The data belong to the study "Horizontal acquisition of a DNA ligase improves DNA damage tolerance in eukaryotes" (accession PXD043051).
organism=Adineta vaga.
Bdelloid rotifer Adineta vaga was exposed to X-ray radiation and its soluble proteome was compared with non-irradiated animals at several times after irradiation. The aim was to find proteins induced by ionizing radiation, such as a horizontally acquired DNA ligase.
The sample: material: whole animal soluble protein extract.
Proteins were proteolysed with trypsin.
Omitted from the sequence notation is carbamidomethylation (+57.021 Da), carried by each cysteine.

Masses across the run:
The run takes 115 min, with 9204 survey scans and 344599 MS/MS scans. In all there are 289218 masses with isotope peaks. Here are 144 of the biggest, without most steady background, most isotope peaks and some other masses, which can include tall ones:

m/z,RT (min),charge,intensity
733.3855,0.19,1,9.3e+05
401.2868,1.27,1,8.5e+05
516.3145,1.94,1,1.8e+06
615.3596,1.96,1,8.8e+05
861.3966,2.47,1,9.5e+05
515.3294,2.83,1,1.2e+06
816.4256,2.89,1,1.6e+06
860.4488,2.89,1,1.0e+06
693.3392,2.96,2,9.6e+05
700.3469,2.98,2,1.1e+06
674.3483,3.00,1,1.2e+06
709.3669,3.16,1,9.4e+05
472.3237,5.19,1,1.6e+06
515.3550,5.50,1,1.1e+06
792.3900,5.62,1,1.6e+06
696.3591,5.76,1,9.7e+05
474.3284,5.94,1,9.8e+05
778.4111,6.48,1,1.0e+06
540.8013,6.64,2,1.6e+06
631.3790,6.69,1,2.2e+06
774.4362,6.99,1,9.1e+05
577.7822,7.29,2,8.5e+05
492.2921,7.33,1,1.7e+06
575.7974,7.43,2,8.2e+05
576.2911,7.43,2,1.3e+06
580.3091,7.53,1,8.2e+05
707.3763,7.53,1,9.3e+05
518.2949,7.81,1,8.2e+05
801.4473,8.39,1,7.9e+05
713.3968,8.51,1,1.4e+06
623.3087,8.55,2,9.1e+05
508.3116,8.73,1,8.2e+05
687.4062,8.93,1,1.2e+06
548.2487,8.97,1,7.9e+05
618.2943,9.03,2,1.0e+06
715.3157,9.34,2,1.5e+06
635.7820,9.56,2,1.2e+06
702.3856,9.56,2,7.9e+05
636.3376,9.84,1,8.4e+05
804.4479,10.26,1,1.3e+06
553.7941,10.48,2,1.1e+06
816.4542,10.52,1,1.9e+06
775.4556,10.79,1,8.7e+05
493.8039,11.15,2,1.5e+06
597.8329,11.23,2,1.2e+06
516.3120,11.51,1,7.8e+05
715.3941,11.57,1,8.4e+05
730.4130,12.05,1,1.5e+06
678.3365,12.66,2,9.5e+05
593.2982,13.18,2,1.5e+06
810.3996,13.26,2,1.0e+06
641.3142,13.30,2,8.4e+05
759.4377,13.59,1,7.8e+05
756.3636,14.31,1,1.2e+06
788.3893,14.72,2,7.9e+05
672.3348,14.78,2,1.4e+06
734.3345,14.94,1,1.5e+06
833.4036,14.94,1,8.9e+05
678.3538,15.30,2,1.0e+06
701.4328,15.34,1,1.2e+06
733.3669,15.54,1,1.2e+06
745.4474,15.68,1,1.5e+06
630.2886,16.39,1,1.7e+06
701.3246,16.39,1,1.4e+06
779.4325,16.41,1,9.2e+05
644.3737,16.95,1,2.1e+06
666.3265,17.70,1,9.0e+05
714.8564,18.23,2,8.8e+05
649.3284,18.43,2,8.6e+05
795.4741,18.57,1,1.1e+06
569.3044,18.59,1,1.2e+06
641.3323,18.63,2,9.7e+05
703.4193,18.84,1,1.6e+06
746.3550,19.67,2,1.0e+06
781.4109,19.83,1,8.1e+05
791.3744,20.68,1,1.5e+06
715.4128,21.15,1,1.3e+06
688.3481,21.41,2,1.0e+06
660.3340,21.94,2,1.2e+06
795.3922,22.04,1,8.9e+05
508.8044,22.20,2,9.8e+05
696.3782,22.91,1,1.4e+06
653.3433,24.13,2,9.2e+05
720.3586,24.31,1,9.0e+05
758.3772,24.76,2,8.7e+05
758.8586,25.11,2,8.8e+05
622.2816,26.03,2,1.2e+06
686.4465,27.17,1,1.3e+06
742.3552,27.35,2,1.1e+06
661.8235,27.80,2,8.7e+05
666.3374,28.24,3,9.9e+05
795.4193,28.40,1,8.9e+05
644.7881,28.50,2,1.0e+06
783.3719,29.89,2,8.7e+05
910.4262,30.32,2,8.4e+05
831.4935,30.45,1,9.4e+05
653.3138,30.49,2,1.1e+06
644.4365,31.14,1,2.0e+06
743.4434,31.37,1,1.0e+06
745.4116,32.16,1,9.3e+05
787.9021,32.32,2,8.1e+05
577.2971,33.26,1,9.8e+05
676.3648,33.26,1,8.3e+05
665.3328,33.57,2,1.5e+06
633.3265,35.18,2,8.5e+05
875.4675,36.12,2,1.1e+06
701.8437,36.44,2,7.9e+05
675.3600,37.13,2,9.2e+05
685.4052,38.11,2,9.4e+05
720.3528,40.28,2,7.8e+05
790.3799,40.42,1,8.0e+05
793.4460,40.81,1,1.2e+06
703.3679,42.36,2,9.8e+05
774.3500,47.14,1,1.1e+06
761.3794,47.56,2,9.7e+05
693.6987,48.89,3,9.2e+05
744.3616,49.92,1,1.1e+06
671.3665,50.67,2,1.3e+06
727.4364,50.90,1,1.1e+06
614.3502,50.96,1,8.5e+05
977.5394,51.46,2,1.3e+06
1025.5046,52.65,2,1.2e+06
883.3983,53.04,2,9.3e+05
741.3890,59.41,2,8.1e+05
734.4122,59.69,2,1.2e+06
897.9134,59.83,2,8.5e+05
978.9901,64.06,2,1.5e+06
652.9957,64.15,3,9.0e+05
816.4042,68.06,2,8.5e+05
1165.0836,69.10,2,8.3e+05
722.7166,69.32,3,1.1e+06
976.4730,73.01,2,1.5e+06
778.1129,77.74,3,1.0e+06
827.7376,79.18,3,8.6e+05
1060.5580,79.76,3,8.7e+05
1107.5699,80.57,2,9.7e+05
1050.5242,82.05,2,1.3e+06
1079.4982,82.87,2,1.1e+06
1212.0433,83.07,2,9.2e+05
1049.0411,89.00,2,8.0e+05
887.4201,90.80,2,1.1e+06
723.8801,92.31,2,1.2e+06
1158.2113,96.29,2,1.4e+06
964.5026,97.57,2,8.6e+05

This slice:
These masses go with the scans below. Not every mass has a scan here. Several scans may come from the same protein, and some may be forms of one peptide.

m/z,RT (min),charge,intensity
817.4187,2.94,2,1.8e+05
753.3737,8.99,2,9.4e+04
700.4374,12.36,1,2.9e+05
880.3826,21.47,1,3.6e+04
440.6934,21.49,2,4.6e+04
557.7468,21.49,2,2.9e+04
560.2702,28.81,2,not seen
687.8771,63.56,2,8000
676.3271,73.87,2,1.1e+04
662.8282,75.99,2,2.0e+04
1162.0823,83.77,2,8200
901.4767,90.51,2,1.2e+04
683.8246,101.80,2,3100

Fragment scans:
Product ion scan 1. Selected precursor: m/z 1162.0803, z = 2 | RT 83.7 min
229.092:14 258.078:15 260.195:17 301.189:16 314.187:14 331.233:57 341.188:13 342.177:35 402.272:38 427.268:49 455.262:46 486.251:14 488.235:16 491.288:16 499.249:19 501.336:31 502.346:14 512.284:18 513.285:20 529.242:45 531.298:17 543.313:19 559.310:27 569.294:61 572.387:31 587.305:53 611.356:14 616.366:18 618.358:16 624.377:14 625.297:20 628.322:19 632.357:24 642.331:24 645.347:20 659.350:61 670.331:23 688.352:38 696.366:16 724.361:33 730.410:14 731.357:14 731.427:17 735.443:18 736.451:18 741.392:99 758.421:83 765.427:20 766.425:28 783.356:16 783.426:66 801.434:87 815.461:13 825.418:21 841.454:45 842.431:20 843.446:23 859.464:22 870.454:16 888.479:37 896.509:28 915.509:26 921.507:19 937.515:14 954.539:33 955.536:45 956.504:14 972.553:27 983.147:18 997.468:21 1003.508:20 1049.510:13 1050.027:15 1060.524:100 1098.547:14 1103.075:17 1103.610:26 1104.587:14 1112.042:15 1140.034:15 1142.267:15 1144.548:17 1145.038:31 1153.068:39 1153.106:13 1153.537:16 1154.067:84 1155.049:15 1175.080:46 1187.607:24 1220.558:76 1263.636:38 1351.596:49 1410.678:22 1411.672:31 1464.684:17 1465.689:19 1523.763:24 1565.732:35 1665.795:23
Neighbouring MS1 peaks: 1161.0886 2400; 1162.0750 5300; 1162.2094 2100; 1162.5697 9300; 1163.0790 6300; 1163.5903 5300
Matched peaks:
* 260.195 = y_2 +LK
* 331.233 = y_3 +A
* 402.272 = y_4 +A
* 501.336 = y_5 +V
* 616.366 = y_6 +D
* 730.410 = y_7 +N
* 888.479 = y_9 +GT
* 1003.508 = y_10 +D
* 1060.524 = y_11 +G
* 1220.558 = y_12 +C
* 1351.596 = y_13 +M
* 1464.684 = y_14 +L
* 1565.732 = y_15 +T
* 342.177 = b_3 +LNN
* 455.262 = b_4 +L
* 512.284 = b_5 +G
* 659.350 = b_6 +F
* 758.421 = b_7 +V
* 859.464 = b_8 +T
* 972.553 = b_9 +L
* 1263.636 = b_11 +MC
* 642.331 = b_6-NH3
* 741.392 = b_7-NH3
* 841.454 = b_8-H2O
* 842.431 = b_8-NH3
* 954.539 = b_9-H2O
* 955.536 = b_9-NH3
* 314.187 = a_3
* 427.268 = a_4
* 1153.068 = prec-H2O^2
* 229.092 = int(NN)
* 1465.689 = y_14 iso1
First choice: LNNLGFVTLMCGDGTNDVAALK (0.99)
Source protein: Cation-transporting ATPase 13A1 (EDS130_LOCUS30428, A0A813XHE5, Adineta ricciae)

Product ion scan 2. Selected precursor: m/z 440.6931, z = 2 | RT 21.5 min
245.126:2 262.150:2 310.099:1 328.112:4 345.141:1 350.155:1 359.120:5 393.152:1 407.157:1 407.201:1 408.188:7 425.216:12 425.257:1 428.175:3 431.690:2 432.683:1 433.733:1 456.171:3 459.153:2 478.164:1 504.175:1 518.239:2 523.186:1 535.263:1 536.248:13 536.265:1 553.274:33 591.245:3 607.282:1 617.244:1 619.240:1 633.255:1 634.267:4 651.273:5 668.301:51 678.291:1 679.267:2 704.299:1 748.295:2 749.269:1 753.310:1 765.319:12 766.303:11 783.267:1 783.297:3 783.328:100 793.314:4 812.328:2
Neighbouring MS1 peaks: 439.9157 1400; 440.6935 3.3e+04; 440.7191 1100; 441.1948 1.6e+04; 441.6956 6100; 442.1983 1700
Matched peaks:
* 262.150 = y_2 +SR
* 425.216 = y_3 +Y
* 553.274 = y_4 +Q
* 668.301 = y_5 +D
* 783.328 = y_6 +D
* 328.112 = b_3 +PDD
* 456.171 = b_4 +Q
* 619.240 = b_5 +Y
* 245.126 = y_2-NH3
* 407.201 = y_3-H2O
* 408.188 = y_3-NH3
* 535.263 = y_4-H2O
* 536.248 = y_4-NH3
* 651.273 = y_5-NH3
* 765.319 = y_6-H2O
* 766.303 = y_6-NH3
* 310.099 = b_3-H2O
* 428.175 = a_4
* 591.245 = a_5
* 431.690 = prec-H2O^2
* 359.120 = int(DDQ)
* 407.157 = int(DQY)
First choice: PDDQYSR (0.99)
Source protein: Nucleolar protein 10 (XAT740_LOCUS33015, A0A815JHL3, Adineta ricciae)

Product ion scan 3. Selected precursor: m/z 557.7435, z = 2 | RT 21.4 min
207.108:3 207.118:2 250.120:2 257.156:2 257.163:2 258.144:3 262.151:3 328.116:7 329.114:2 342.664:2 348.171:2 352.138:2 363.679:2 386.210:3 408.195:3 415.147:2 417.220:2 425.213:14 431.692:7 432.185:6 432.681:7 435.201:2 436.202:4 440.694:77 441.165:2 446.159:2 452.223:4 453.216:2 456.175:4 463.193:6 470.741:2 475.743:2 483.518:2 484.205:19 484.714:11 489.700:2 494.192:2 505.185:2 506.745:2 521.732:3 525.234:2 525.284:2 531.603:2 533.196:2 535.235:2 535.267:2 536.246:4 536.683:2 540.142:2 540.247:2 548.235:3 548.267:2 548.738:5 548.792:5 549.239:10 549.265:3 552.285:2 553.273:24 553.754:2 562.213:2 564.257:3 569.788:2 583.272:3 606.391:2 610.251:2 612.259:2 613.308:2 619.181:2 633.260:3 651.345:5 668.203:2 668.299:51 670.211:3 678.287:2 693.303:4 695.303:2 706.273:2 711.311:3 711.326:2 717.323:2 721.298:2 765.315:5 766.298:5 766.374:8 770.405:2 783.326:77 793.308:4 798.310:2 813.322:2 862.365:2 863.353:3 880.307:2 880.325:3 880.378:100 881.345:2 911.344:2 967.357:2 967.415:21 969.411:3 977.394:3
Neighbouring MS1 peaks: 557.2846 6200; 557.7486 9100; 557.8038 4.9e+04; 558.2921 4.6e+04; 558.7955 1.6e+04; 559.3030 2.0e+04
Compared with scan 2, the neutral mass is about 234.10 Da heavier. The two peak together, so the shorter may have broken off the longer in the ion source. Recurring here: that scan's y_2, y_3, y_4, y_5 and y_6. Moved by the same mass: that scan's b_3 to 562.213 (b_5 here).
Matched peaks:
* 262.151 = y_2 +SR
* 425.213 = y_3 +Y
* 553.273 = y_4 +Q
* 668.299 = y_5 +D
* 783.326 = y_6 +D
* 880.378 = y_7 +P
* 440.694 = y_7^2
* 967.415 = y_8 +S
* 484.205 = y_8^2
* 562.213 = b_5
* 535.267 = y_4-H2O
* 536.246 = y_4-NH3
* 765.315 = y_6-H2O
* 766.298 = y_6-NH3
* 862.365 = y_7-H2O
* 863.353 = y_7-NH3
* 431.692 = y_7-H2O^2
* 432.185 = y_7-NH3^2
* 548.738 = prec-H2O^2
* 328.116 = int(PDD)
* 415.147 = int(SPDD)
* 456.175 = int(PDDQ)
First choice: FSPDDQYSR (0.99)
Source protein: Nucleolar protein 10 (XAT740_LOCUS33015, A0A815JHL3, Adineta ricciae)

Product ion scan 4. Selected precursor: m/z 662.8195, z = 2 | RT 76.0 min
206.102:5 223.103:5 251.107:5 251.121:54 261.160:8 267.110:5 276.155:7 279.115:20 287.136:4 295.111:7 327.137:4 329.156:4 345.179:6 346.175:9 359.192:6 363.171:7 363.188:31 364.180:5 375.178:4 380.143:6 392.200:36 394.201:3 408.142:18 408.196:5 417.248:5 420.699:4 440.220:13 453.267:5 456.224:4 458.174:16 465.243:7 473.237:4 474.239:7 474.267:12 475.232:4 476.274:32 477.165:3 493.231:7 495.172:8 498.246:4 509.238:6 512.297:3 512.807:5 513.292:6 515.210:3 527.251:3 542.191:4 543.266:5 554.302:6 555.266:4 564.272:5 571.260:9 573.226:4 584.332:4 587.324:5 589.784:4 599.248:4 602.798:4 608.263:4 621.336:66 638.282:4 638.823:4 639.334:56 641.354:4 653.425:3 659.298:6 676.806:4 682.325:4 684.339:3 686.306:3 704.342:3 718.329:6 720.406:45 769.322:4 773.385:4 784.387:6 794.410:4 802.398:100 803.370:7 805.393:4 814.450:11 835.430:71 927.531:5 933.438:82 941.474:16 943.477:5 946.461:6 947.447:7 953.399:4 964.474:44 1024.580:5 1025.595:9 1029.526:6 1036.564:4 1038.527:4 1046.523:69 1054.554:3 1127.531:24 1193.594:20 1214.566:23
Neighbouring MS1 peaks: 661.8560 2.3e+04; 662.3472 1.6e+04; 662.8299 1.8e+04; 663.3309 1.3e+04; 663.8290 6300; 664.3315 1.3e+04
Matched peaks:
* 276.155 = y_2 +EK
* 363.188 = y_3 +S
* 476.274 = y_4 +L
* 639.334 = y_5 +Y
* 802.398 = y_6 +Y
* 933.438 = y_7 +M
* 1046.523 = y_8 +L
* 1193.594 = y_9 +F
* 279.115 = b_2 +MF
* 392.200 = b_3 +L
* 686.306 = b_5 +MY
* 345.179 = y_3-H2O
* 784.387 = y_6-H2O
* 251.121 = a_2
* 261.160 = int(FL)
* 295.111 = int(MY)
* 327.137 = int(YY)
* 408.196 = int(LMY)
* 440.220 = int(YYL)
* 458.174 = int(MYY)
* 493.231 = int(YLSE)
* 527.251 = int(YYLS)
* 555.266 = int(FLMY)
* 571.260 = int(LMYY)
First choice: MFLMYYLSEK (0.99)
Source protein: a variant or close relative of Nucleolar protein 10 (XAT740_LOCUS33015, A0A815JHL3, Adineta ricciae)

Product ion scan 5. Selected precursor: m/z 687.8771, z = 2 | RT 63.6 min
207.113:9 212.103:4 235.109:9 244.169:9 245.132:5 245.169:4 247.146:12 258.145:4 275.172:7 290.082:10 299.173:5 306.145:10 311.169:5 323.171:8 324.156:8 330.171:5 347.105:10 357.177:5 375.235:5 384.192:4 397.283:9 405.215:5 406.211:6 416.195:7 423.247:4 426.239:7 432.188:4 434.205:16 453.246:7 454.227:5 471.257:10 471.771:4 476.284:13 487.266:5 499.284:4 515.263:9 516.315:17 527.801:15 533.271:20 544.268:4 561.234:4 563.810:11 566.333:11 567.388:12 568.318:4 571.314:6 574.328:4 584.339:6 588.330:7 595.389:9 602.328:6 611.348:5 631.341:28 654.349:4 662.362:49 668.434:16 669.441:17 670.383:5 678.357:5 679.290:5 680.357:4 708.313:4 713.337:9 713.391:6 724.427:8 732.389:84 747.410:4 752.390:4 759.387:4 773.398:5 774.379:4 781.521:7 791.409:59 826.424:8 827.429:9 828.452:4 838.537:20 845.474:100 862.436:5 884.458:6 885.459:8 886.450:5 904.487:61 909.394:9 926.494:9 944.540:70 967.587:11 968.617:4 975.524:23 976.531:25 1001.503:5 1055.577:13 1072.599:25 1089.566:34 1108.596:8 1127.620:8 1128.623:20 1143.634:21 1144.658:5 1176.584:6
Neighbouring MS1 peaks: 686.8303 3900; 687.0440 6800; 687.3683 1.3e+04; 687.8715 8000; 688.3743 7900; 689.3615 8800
Matched peaks:
* 375.235 = y_3 +VTR
* 476.284 = y_4 +T
* 662.362 = y_5 +W
* 791.409 = y_6 +E
* 904.487 = y_7 +L
* 975.524 = y_8 +A
* 1089.566 = y_9 +N
* 471.257 = b_5
* 584.339 = b_6 +L
* 713.391 = b_7 +E
* 773.398 = y_6-H2O
* 774.379 = y_6-NH3
* 453.246 = b_5-H2O
* 454.227 = b_5-NH3
* 566.333 = b_6-H2O
* 299.173 = int(LNA)
* 976.531 = y_8 iso1
First choice: ATLNALEWTVTR (0.99)
Source protein: Cation-transporting ATPase 13A1 (EDS130_LOCUS30428, A0A813XHE5, Adineta ricciae)

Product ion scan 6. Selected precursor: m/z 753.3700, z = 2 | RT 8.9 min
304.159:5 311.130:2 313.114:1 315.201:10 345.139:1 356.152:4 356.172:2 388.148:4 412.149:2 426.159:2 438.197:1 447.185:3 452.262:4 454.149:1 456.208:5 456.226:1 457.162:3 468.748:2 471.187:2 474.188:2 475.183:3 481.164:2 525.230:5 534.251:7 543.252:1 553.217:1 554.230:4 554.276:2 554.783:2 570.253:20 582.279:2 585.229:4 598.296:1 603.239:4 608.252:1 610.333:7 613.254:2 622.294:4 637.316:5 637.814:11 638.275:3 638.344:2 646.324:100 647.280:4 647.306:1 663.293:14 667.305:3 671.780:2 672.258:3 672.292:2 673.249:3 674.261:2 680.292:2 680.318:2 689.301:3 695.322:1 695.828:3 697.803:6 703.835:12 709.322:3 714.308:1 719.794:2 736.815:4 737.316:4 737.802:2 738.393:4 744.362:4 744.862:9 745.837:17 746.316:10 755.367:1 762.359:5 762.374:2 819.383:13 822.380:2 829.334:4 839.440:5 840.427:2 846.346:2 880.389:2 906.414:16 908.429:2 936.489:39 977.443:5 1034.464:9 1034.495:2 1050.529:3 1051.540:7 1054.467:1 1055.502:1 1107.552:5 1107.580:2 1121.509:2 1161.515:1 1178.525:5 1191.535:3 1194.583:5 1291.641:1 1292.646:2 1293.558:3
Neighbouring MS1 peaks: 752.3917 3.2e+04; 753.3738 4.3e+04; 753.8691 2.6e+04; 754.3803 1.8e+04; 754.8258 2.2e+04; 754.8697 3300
Matched peaks:
* 315.201 = y_3 +PAK
* 452.262 = y_4 +H
* 610.333 = y_6 +SA
* 738.393 = y_7 +Q
* 839.440 = y_8 +T
* 936.489 = y_9 +P
* 468.748 = y_9^2
* 1050.529 = y_10 +N
* 1107.552 = y_11 +G
* 554.276 = y_11^2
* 1291.641 = y_13 +P[+15.9949]A
* 646.324 = y_13^2
* 703.835 = y_14^2 +D
* 456.208 = b_5
* 570.253 = b_6 +N
* 667.305 = b_7 +P
* 1054.467 = b_11
* 1191.535 = b_12 +H
* 680.318 = b_14^2 +PA
* 637.316 = y_13-H2O^2
* 637.814 = y_13-NH3^2
* 695.322 = y_14-NH3^2
* 438.197 = b_5-H2O
* 553.217 = b_6-NH3
* 744.362 = prec-H2O^2
* 744.862 = prec-NH3^2
* 622.294 = int(PTQSAH)
First choice: VDP[+15.9949]AGNPTQSAHPAK (0.55); another sequence or form (0.45)
Source protein: Nucleolar protein 10 (XAT740_LOCUS33015, A0A815JHL3, Adineta ricciae), if the peptide is right

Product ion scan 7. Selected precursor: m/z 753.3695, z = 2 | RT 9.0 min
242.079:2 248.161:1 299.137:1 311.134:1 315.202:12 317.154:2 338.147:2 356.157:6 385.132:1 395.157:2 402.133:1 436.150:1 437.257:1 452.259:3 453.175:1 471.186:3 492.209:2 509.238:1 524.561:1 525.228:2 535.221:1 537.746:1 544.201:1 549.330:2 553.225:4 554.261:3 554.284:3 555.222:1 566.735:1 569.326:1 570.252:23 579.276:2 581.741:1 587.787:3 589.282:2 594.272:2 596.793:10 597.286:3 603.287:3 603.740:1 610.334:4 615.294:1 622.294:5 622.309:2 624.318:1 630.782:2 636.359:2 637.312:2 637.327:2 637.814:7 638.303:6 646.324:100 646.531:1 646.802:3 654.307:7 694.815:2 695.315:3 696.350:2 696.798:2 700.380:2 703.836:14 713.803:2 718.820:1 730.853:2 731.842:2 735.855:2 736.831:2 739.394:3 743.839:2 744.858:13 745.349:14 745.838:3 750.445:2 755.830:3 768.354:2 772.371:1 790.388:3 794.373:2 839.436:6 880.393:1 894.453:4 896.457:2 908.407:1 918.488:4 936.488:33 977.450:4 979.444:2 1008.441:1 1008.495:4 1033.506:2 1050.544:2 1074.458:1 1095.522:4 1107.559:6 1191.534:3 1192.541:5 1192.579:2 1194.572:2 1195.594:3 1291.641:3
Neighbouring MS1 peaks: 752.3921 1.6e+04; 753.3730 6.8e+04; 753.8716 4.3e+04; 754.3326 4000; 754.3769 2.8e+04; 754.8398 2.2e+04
Matched peaks:
* 315.202 = y_3 +PAK
* 452.259 = y_4 +H
* 610.334 = y_6 +SA
* 839.436 = y_8 +TQ
* 936.488 = y_9 +P
* 1050.544 = y_10 +N
* 1107.559 = y_11 +G
* 554.284 = y_11^2
* 1291.641 = y_13 +P[+15.9949]A
* 646.324 = y_13^2
* 703.836 = y_14^2 +D
* 570.252 = b_6
* 768.354 = b_8 +PT
* 1191.534 = b_12
* 918.488 = y_9-H2O
* 1033.506 = y_10-NH3
* 637.312 = y_13-H2O^2
* 637.814 = y_13-NH3^2
* 695.315 = y_14-NH3^2
* 553.225 = b_6-NH3
* 744.858 = prec-NH3^2
* 356.157 = int(P[+15.9949]AGN)
* 554.261 = int(P[+15.9949]AGNPT)
* 622.294 = int(PTQSAH)
First choice: VDP[+15.9949]AGNPTQSAHPAK (0.70); another sequence or form (0.30)
Source protein: Nucleolar protein 10 (XAT740_LOCUS33015, A0A815JHL3, Adineta ricciae), if the peptide is right

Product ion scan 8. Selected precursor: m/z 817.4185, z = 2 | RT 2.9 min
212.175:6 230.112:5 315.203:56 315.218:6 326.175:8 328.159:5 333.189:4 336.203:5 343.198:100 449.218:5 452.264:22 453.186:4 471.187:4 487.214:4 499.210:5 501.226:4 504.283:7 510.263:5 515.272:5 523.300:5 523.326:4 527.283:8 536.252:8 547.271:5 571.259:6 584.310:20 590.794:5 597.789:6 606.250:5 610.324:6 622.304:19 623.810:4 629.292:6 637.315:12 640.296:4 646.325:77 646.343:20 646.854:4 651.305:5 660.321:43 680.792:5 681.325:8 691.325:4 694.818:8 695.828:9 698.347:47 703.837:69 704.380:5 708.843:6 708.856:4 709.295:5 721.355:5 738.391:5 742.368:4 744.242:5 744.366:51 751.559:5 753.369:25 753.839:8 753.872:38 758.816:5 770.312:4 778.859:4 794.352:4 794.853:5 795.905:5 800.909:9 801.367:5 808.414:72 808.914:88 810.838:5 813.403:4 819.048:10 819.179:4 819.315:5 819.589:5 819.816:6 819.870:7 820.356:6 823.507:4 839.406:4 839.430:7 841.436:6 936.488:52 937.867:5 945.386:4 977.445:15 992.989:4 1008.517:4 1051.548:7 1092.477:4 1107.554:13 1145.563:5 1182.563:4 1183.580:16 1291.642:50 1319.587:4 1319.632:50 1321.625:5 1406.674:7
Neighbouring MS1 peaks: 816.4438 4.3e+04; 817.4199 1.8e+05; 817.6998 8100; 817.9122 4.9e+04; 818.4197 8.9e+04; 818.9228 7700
Matched peaks:
* 315.203 = y_3 +PAK
* 452.264 = y_4 +H
* 523.300 = y_5 +A
* 610.324 = y_6 +S
* 738.391 = y_7 +Q
* 839.430 = y_8 +T
* 936.488 = y_9 +P
* 1107.554 = y_11 +GN
* 1291.642 = y_13 +P[+15.9949]A
* 646.325 = y_13^2
* 1406.674 = y_14 +D
* 703.837 = y_14^2
* 753.369 = y_15^2 +V
* 343.198 = b_3 +KVD
* 527.283 = b_5 +P[+15.9949]A
* 584.310 = b_6 +G
* 698.347 = b_7 +N
* 1182.563 = b_12
* 1319.632 = b_13 +H
* 660.321 = b_13^2
* 708.843 = b_14^2 +P
* 744.366 = b_15^2 +A
* 721.355 = y_7-NH3
* 637.315 = y_13-H2O^2
* 326.175 = b_3-NH3
* 510.263 = b_5-NH3
* 681.325 = b_7-NH3
* 547.271 = b_11-H2O^2
* 808.414 = prec-H2O^2
* 808.914 = prec-NH3^2
* 230.112 = int(TQ)
* 753.872 = y_15^2 iso1
First choice: KVDP[+15.9949]AGNPTQSAHPAK (0.70); another sequence or form (0.30)
Source protein: Nucleolar protein 10 (XAT740_LOCUS33015, A0A815JHL3, Adineta ricciae), if the peptide is right

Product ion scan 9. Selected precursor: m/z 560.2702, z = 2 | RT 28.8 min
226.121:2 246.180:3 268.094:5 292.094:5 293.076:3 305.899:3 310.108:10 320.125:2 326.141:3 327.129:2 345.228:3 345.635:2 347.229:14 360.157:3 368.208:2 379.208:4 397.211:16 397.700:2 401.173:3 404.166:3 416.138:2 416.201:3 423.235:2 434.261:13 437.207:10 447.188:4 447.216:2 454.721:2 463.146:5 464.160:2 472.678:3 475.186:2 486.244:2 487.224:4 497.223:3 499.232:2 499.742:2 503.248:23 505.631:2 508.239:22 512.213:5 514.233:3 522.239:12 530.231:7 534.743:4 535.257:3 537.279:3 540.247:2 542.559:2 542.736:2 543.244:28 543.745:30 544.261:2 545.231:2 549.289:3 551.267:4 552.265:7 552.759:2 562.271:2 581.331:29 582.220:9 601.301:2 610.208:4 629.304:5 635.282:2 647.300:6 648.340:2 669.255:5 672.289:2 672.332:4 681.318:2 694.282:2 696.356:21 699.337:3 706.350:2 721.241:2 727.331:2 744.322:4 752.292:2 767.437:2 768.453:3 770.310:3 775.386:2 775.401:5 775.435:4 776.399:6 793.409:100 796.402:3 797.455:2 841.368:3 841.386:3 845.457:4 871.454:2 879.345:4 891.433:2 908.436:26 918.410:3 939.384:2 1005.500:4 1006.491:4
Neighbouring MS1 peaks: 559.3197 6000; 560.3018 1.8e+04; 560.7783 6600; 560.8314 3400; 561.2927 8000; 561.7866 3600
Matched peaks:
* 246.180 = y_2 +VK
* 347.229 = y_3 +T
* 434.261 = y_4 +S
* 581.331 = y_5 +F
* 696.356 = y_6 +D
* 793.409 = y_7 +P
* 397.211 = y_7^2
* 908.436 = y_8 +D
* 454.721 = y_8^2
* 503.248 = y_9^2 +P
* 327.129 = b_3 +NPD
* 775.401 = y_7-H2O
* 669.255 = b_6-NH3
* 551.267 = prec-H2O^2
* 360.157 = int(PDF)
* 447.188 = int(PDFS)
* 475.186 = int(DPDF)
* 647.300 = int(PDFSTV)
First choice: NPDPDFSTVK (0.99)
Source protein: Phosphoglucomutase-2 (IZO911_LOCUS33188, A0A819N7B8, Adineta steineri)

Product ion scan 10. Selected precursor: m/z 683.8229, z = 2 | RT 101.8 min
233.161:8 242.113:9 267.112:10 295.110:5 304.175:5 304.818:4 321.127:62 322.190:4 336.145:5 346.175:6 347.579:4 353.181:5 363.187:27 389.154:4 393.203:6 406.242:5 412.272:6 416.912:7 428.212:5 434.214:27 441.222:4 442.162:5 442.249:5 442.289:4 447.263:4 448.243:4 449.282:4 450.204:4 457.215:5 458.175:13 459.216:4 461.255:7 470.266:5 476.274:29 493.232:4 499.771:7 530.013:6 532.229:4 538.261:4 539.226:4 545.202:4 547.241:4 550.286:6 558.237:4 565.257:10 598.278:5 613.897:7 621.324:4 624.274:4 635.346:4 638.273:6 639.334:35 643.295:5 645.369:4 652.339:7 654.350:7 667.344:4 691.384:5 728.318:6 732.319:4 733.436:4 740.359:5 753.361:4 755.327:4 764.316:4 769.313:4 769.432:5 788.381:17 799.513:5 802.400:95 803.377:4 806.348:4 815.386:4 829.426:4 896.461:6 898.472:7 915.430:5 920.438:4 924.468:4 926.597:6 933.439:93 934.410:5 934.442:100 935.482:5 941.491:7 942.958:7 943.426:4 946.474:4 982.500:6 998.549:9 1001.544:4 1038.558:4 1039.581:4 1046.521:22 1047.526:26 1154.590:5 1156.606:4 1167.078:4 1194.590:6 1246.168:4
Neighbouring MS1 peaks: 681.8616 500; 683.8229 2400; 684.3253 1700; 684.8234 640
Relative to scan 4, this peptide measures about 42.01 Da heavier. Shared peaks include scan 4's y_3, y_4, y_5, y_6, y_7 and y_8. Shifted by that mass: that scan's b_2 to 321.127, b_3 to 434.214, b_5 to 728.318.
Matched peaks:
* 363.187 = y_3 +SEK
* 476.274 = y_4 +L
* 639.334 = y_5 +Y
* 802.400 = y_6 +Y
* 933.439 = y_7 +M
* 1046.521 = y_8 +L
* 321.127 = b_2 +[+42.0106]-MF
* 434.214 = b_3 +L
* 565.257 = b_4 +M
* 728.318 = b_5 +Y
* 621.324 = y_5-H2O
* 915.430 = y_7-H2O
* 547.241 = b_4-H2O
* 295.110 = int(MY)
* 458.175 = int(MYY)
* 493.232 = int(YLSE)
* 934.442 = y_7 iso1
* 1047.526 = y_8 iso1
First choice: [+42.0106]-MFLMYYLSEK (0.99)
Source protein: a variant or close relative of Nucleolar protein 10 (XAT740_LOCUS33015, A0A815JHL3, Adineta ricciae)

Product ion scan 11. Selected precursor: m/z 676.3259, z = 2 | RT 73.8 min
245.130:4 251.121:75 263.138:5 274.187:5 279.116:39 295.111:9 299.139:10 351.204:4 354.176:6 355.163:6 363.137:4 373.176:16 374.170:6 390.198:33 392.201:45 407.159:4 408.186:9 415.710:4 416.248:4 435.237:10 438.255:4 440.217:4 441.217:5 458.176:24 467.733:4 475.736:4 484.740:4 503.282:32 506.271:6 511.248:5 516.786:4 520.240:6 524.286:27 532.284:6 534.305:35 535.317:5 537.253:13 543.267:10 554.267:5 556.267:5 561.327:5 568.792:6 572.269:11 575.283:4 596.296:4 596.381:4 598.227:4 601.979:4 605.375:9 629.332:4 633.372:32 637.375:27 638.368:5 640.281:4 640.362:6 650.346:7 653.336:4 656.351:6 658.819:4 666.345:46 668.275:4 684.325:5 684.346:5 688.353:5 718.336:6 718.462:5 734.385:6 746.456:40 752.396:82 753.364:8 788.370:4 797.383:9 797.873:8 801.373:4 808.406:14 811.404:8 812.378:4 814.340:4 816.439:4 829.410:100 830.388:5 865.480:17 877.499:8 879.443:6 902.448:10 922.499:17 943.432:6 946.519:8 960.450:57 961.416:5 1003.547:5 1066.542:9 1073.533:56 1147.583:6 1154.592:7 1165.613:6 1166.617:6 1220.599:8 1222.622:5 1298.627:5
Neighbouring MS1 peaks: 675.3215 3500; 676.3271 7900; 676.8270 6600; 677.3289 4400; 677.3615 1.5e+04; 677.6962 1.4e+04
Matched peaks:
* 390.198 = y_3 +NEK
* 503.282 = y_4 +L
* 666.345 = y_5 +Y
* 829.410 = y_6 +Y
* 960.450 = y_7 +M
* 1073.533 = y_8 +L
* 1220.599 = y_9 +F
* 279.116 = b_2 +MF
* 392.201 = b_3 +L
* 373.176 = y_3-NH3
* 811.404 = y_6-H2O
* 812.378 = y_6-NH3
* 943.432 = y_7-NH3
* 251.121 = a_2
* 245.130 = int(LM)
* 295.111 = int(MY)
* 440.217 = int(YYL)
* 458.176 = int(MYY)
* 520.240 = int(YLNE)
First choice: MFLMYYLNEK (0.99)
Source protein: Nucleolar protein 10 (XAT740_LOCUS33015, A0A815JHL3, Adineta ricciae)

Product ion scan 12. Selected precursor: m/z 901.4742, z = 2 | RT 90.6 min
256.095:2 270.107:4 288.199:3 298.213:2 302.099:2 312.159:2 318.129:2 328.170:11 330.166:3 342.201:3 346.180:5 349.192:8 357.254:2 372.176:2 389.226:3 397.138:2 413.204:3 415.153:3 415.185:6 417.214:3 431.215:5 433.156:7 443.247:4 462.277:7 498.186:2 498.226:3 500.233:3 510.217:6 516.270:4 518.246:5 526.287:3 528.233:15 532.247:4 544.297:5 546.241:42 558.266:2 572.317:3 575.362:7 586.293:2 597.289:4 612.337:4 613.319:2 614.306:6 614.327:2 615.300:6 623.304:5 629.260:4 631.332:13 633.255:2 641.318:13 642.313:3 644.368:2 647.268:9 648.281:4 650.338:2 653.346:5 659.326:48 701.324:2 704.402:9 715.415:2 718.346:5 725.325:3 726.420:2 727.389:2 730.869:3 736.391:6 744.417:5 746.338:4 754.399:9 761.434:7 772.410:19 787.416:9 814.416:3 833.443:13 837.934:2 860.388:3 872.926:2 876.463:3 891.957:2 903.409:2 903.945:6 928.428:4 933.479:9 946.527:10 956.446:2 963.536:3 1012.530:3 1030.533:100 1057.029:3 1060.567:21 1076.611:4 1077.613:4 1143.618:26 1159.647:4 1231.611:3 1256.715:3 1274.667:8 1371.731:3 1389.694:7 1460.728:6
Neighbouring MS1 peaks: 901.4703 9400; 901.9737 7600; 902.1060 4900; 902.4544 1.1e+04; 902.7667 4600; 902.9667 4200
Matched peaks:
* 288.199 = y_2 +LR
* 761.434 = y_6
* 876.463 = y_7 +D
* 933.479 = y_8 +G
* 1030.533 = y_9 +P
* 1143.618 = y_10 +L
* 572.317 = y_10^2
* 1256.715 = y_11 +I
* 1371.731 = y_12 +D
* 787.416 = y_14^2 +TT
* 330.166 = b_3 +IDT
* 431.215 = b_4 +T
* 546.241 = b_5 +D
* 659.326 = b_6 +I
* 772.410 = b_7 +L
* 1012.530 = y_9-H2O
* 312.159 = b_3-H2O
* 413.204 = b_4-H2O
* 528.233 = b_5-H2O
* 641.318 = b_6-H2O
* 754.399 = b_7-H2O
* 518.246 = a_5
* 631.332 = a_6
* 744.417 = a_7
* 270.107 = int(PGD)
* 318.129 = int(DTT)
* 342.201 = int(DIL)
* 433.156 = int(DTTD)
* 443.247 = int(TDIL)
First choice: IDTTDILPGDLCSILR (0.99)
Source protein: Cation-transporting ATPase 13A1 (EDS130_LOCUS30428, A0A813XHE5, Adineta ricciae)

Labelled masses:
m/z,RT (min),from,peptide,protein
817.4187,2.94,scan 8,KVDP[+15.9949]AGNPTQSAHPAK (uncertain),"Nucleolar protein 10 (A0A815JHL3), if the peptide is right"
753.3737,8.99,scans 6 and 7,VDP[+15.9949]AGNPTQSAHPAK (uncertain),"Nucleolar protein 10 (A0A815JHL3), if the peptide is right"
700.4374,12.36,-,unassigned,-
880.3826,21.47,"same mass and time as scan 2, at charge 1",PDDQYSR,Nucleolar protein 10 (A0A815JHL3)
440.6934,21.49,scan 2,PDDQYSR,Nucleolar protein 10 (A0A815JHL3)
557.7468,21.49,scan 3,FSPDDQYSR,Nucleolar protein 10 (A0A815JHL3)
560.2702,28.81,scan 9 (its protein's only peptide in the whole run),NPDPDFSTVK,Phosphoglucomutase-2 (A0A819N7B8) (rests on one peptide)
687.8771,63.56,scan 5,ATLNALEWTVTR,Cation-transporting ATPase 13A1 (A0A813XHE5)
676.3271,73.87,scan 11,MFLMYYLNEK,Nucleolar protein 10 (A0A815JHL3)
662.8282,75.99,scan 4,MFLMYYLSEK,a variant or close relative of Nucleolar protein 10 (A0A815JHL3)
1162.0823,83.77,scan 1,LNNLGFVTLMCGDGTNDVAALK,Cation-transporting ATPase 13A1 (A0A813XHE5)
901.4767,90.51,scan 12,IDTTDILPGDLCSILR,Cation-transporting ATPase 13A1 (A0A813XHE5)
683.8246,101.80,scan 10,[+42.0106]-MFLMYYLSEK,a variant or close relative of Nucleolar protein 10 (A0A815JHL3)

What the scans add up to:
- Scans 1, 5 and 12: 3 peptides of Cation-transporting ATPase 13A1 (EDS130_LOCUS30428, A0A813XHE5, Adineta ricciae). These scans cover residues 280-295, 562-573 and 823-844 of its 1176 residues.
- Scans 2, 3, 4, 10 and 11: 4 peptides of Nucleolar protein 10 (XAT740_LOCUS33015, A0A815JHL3, Adineta ricciae) or of its close relatives. Scans 6, 7 and 8 may belong here too.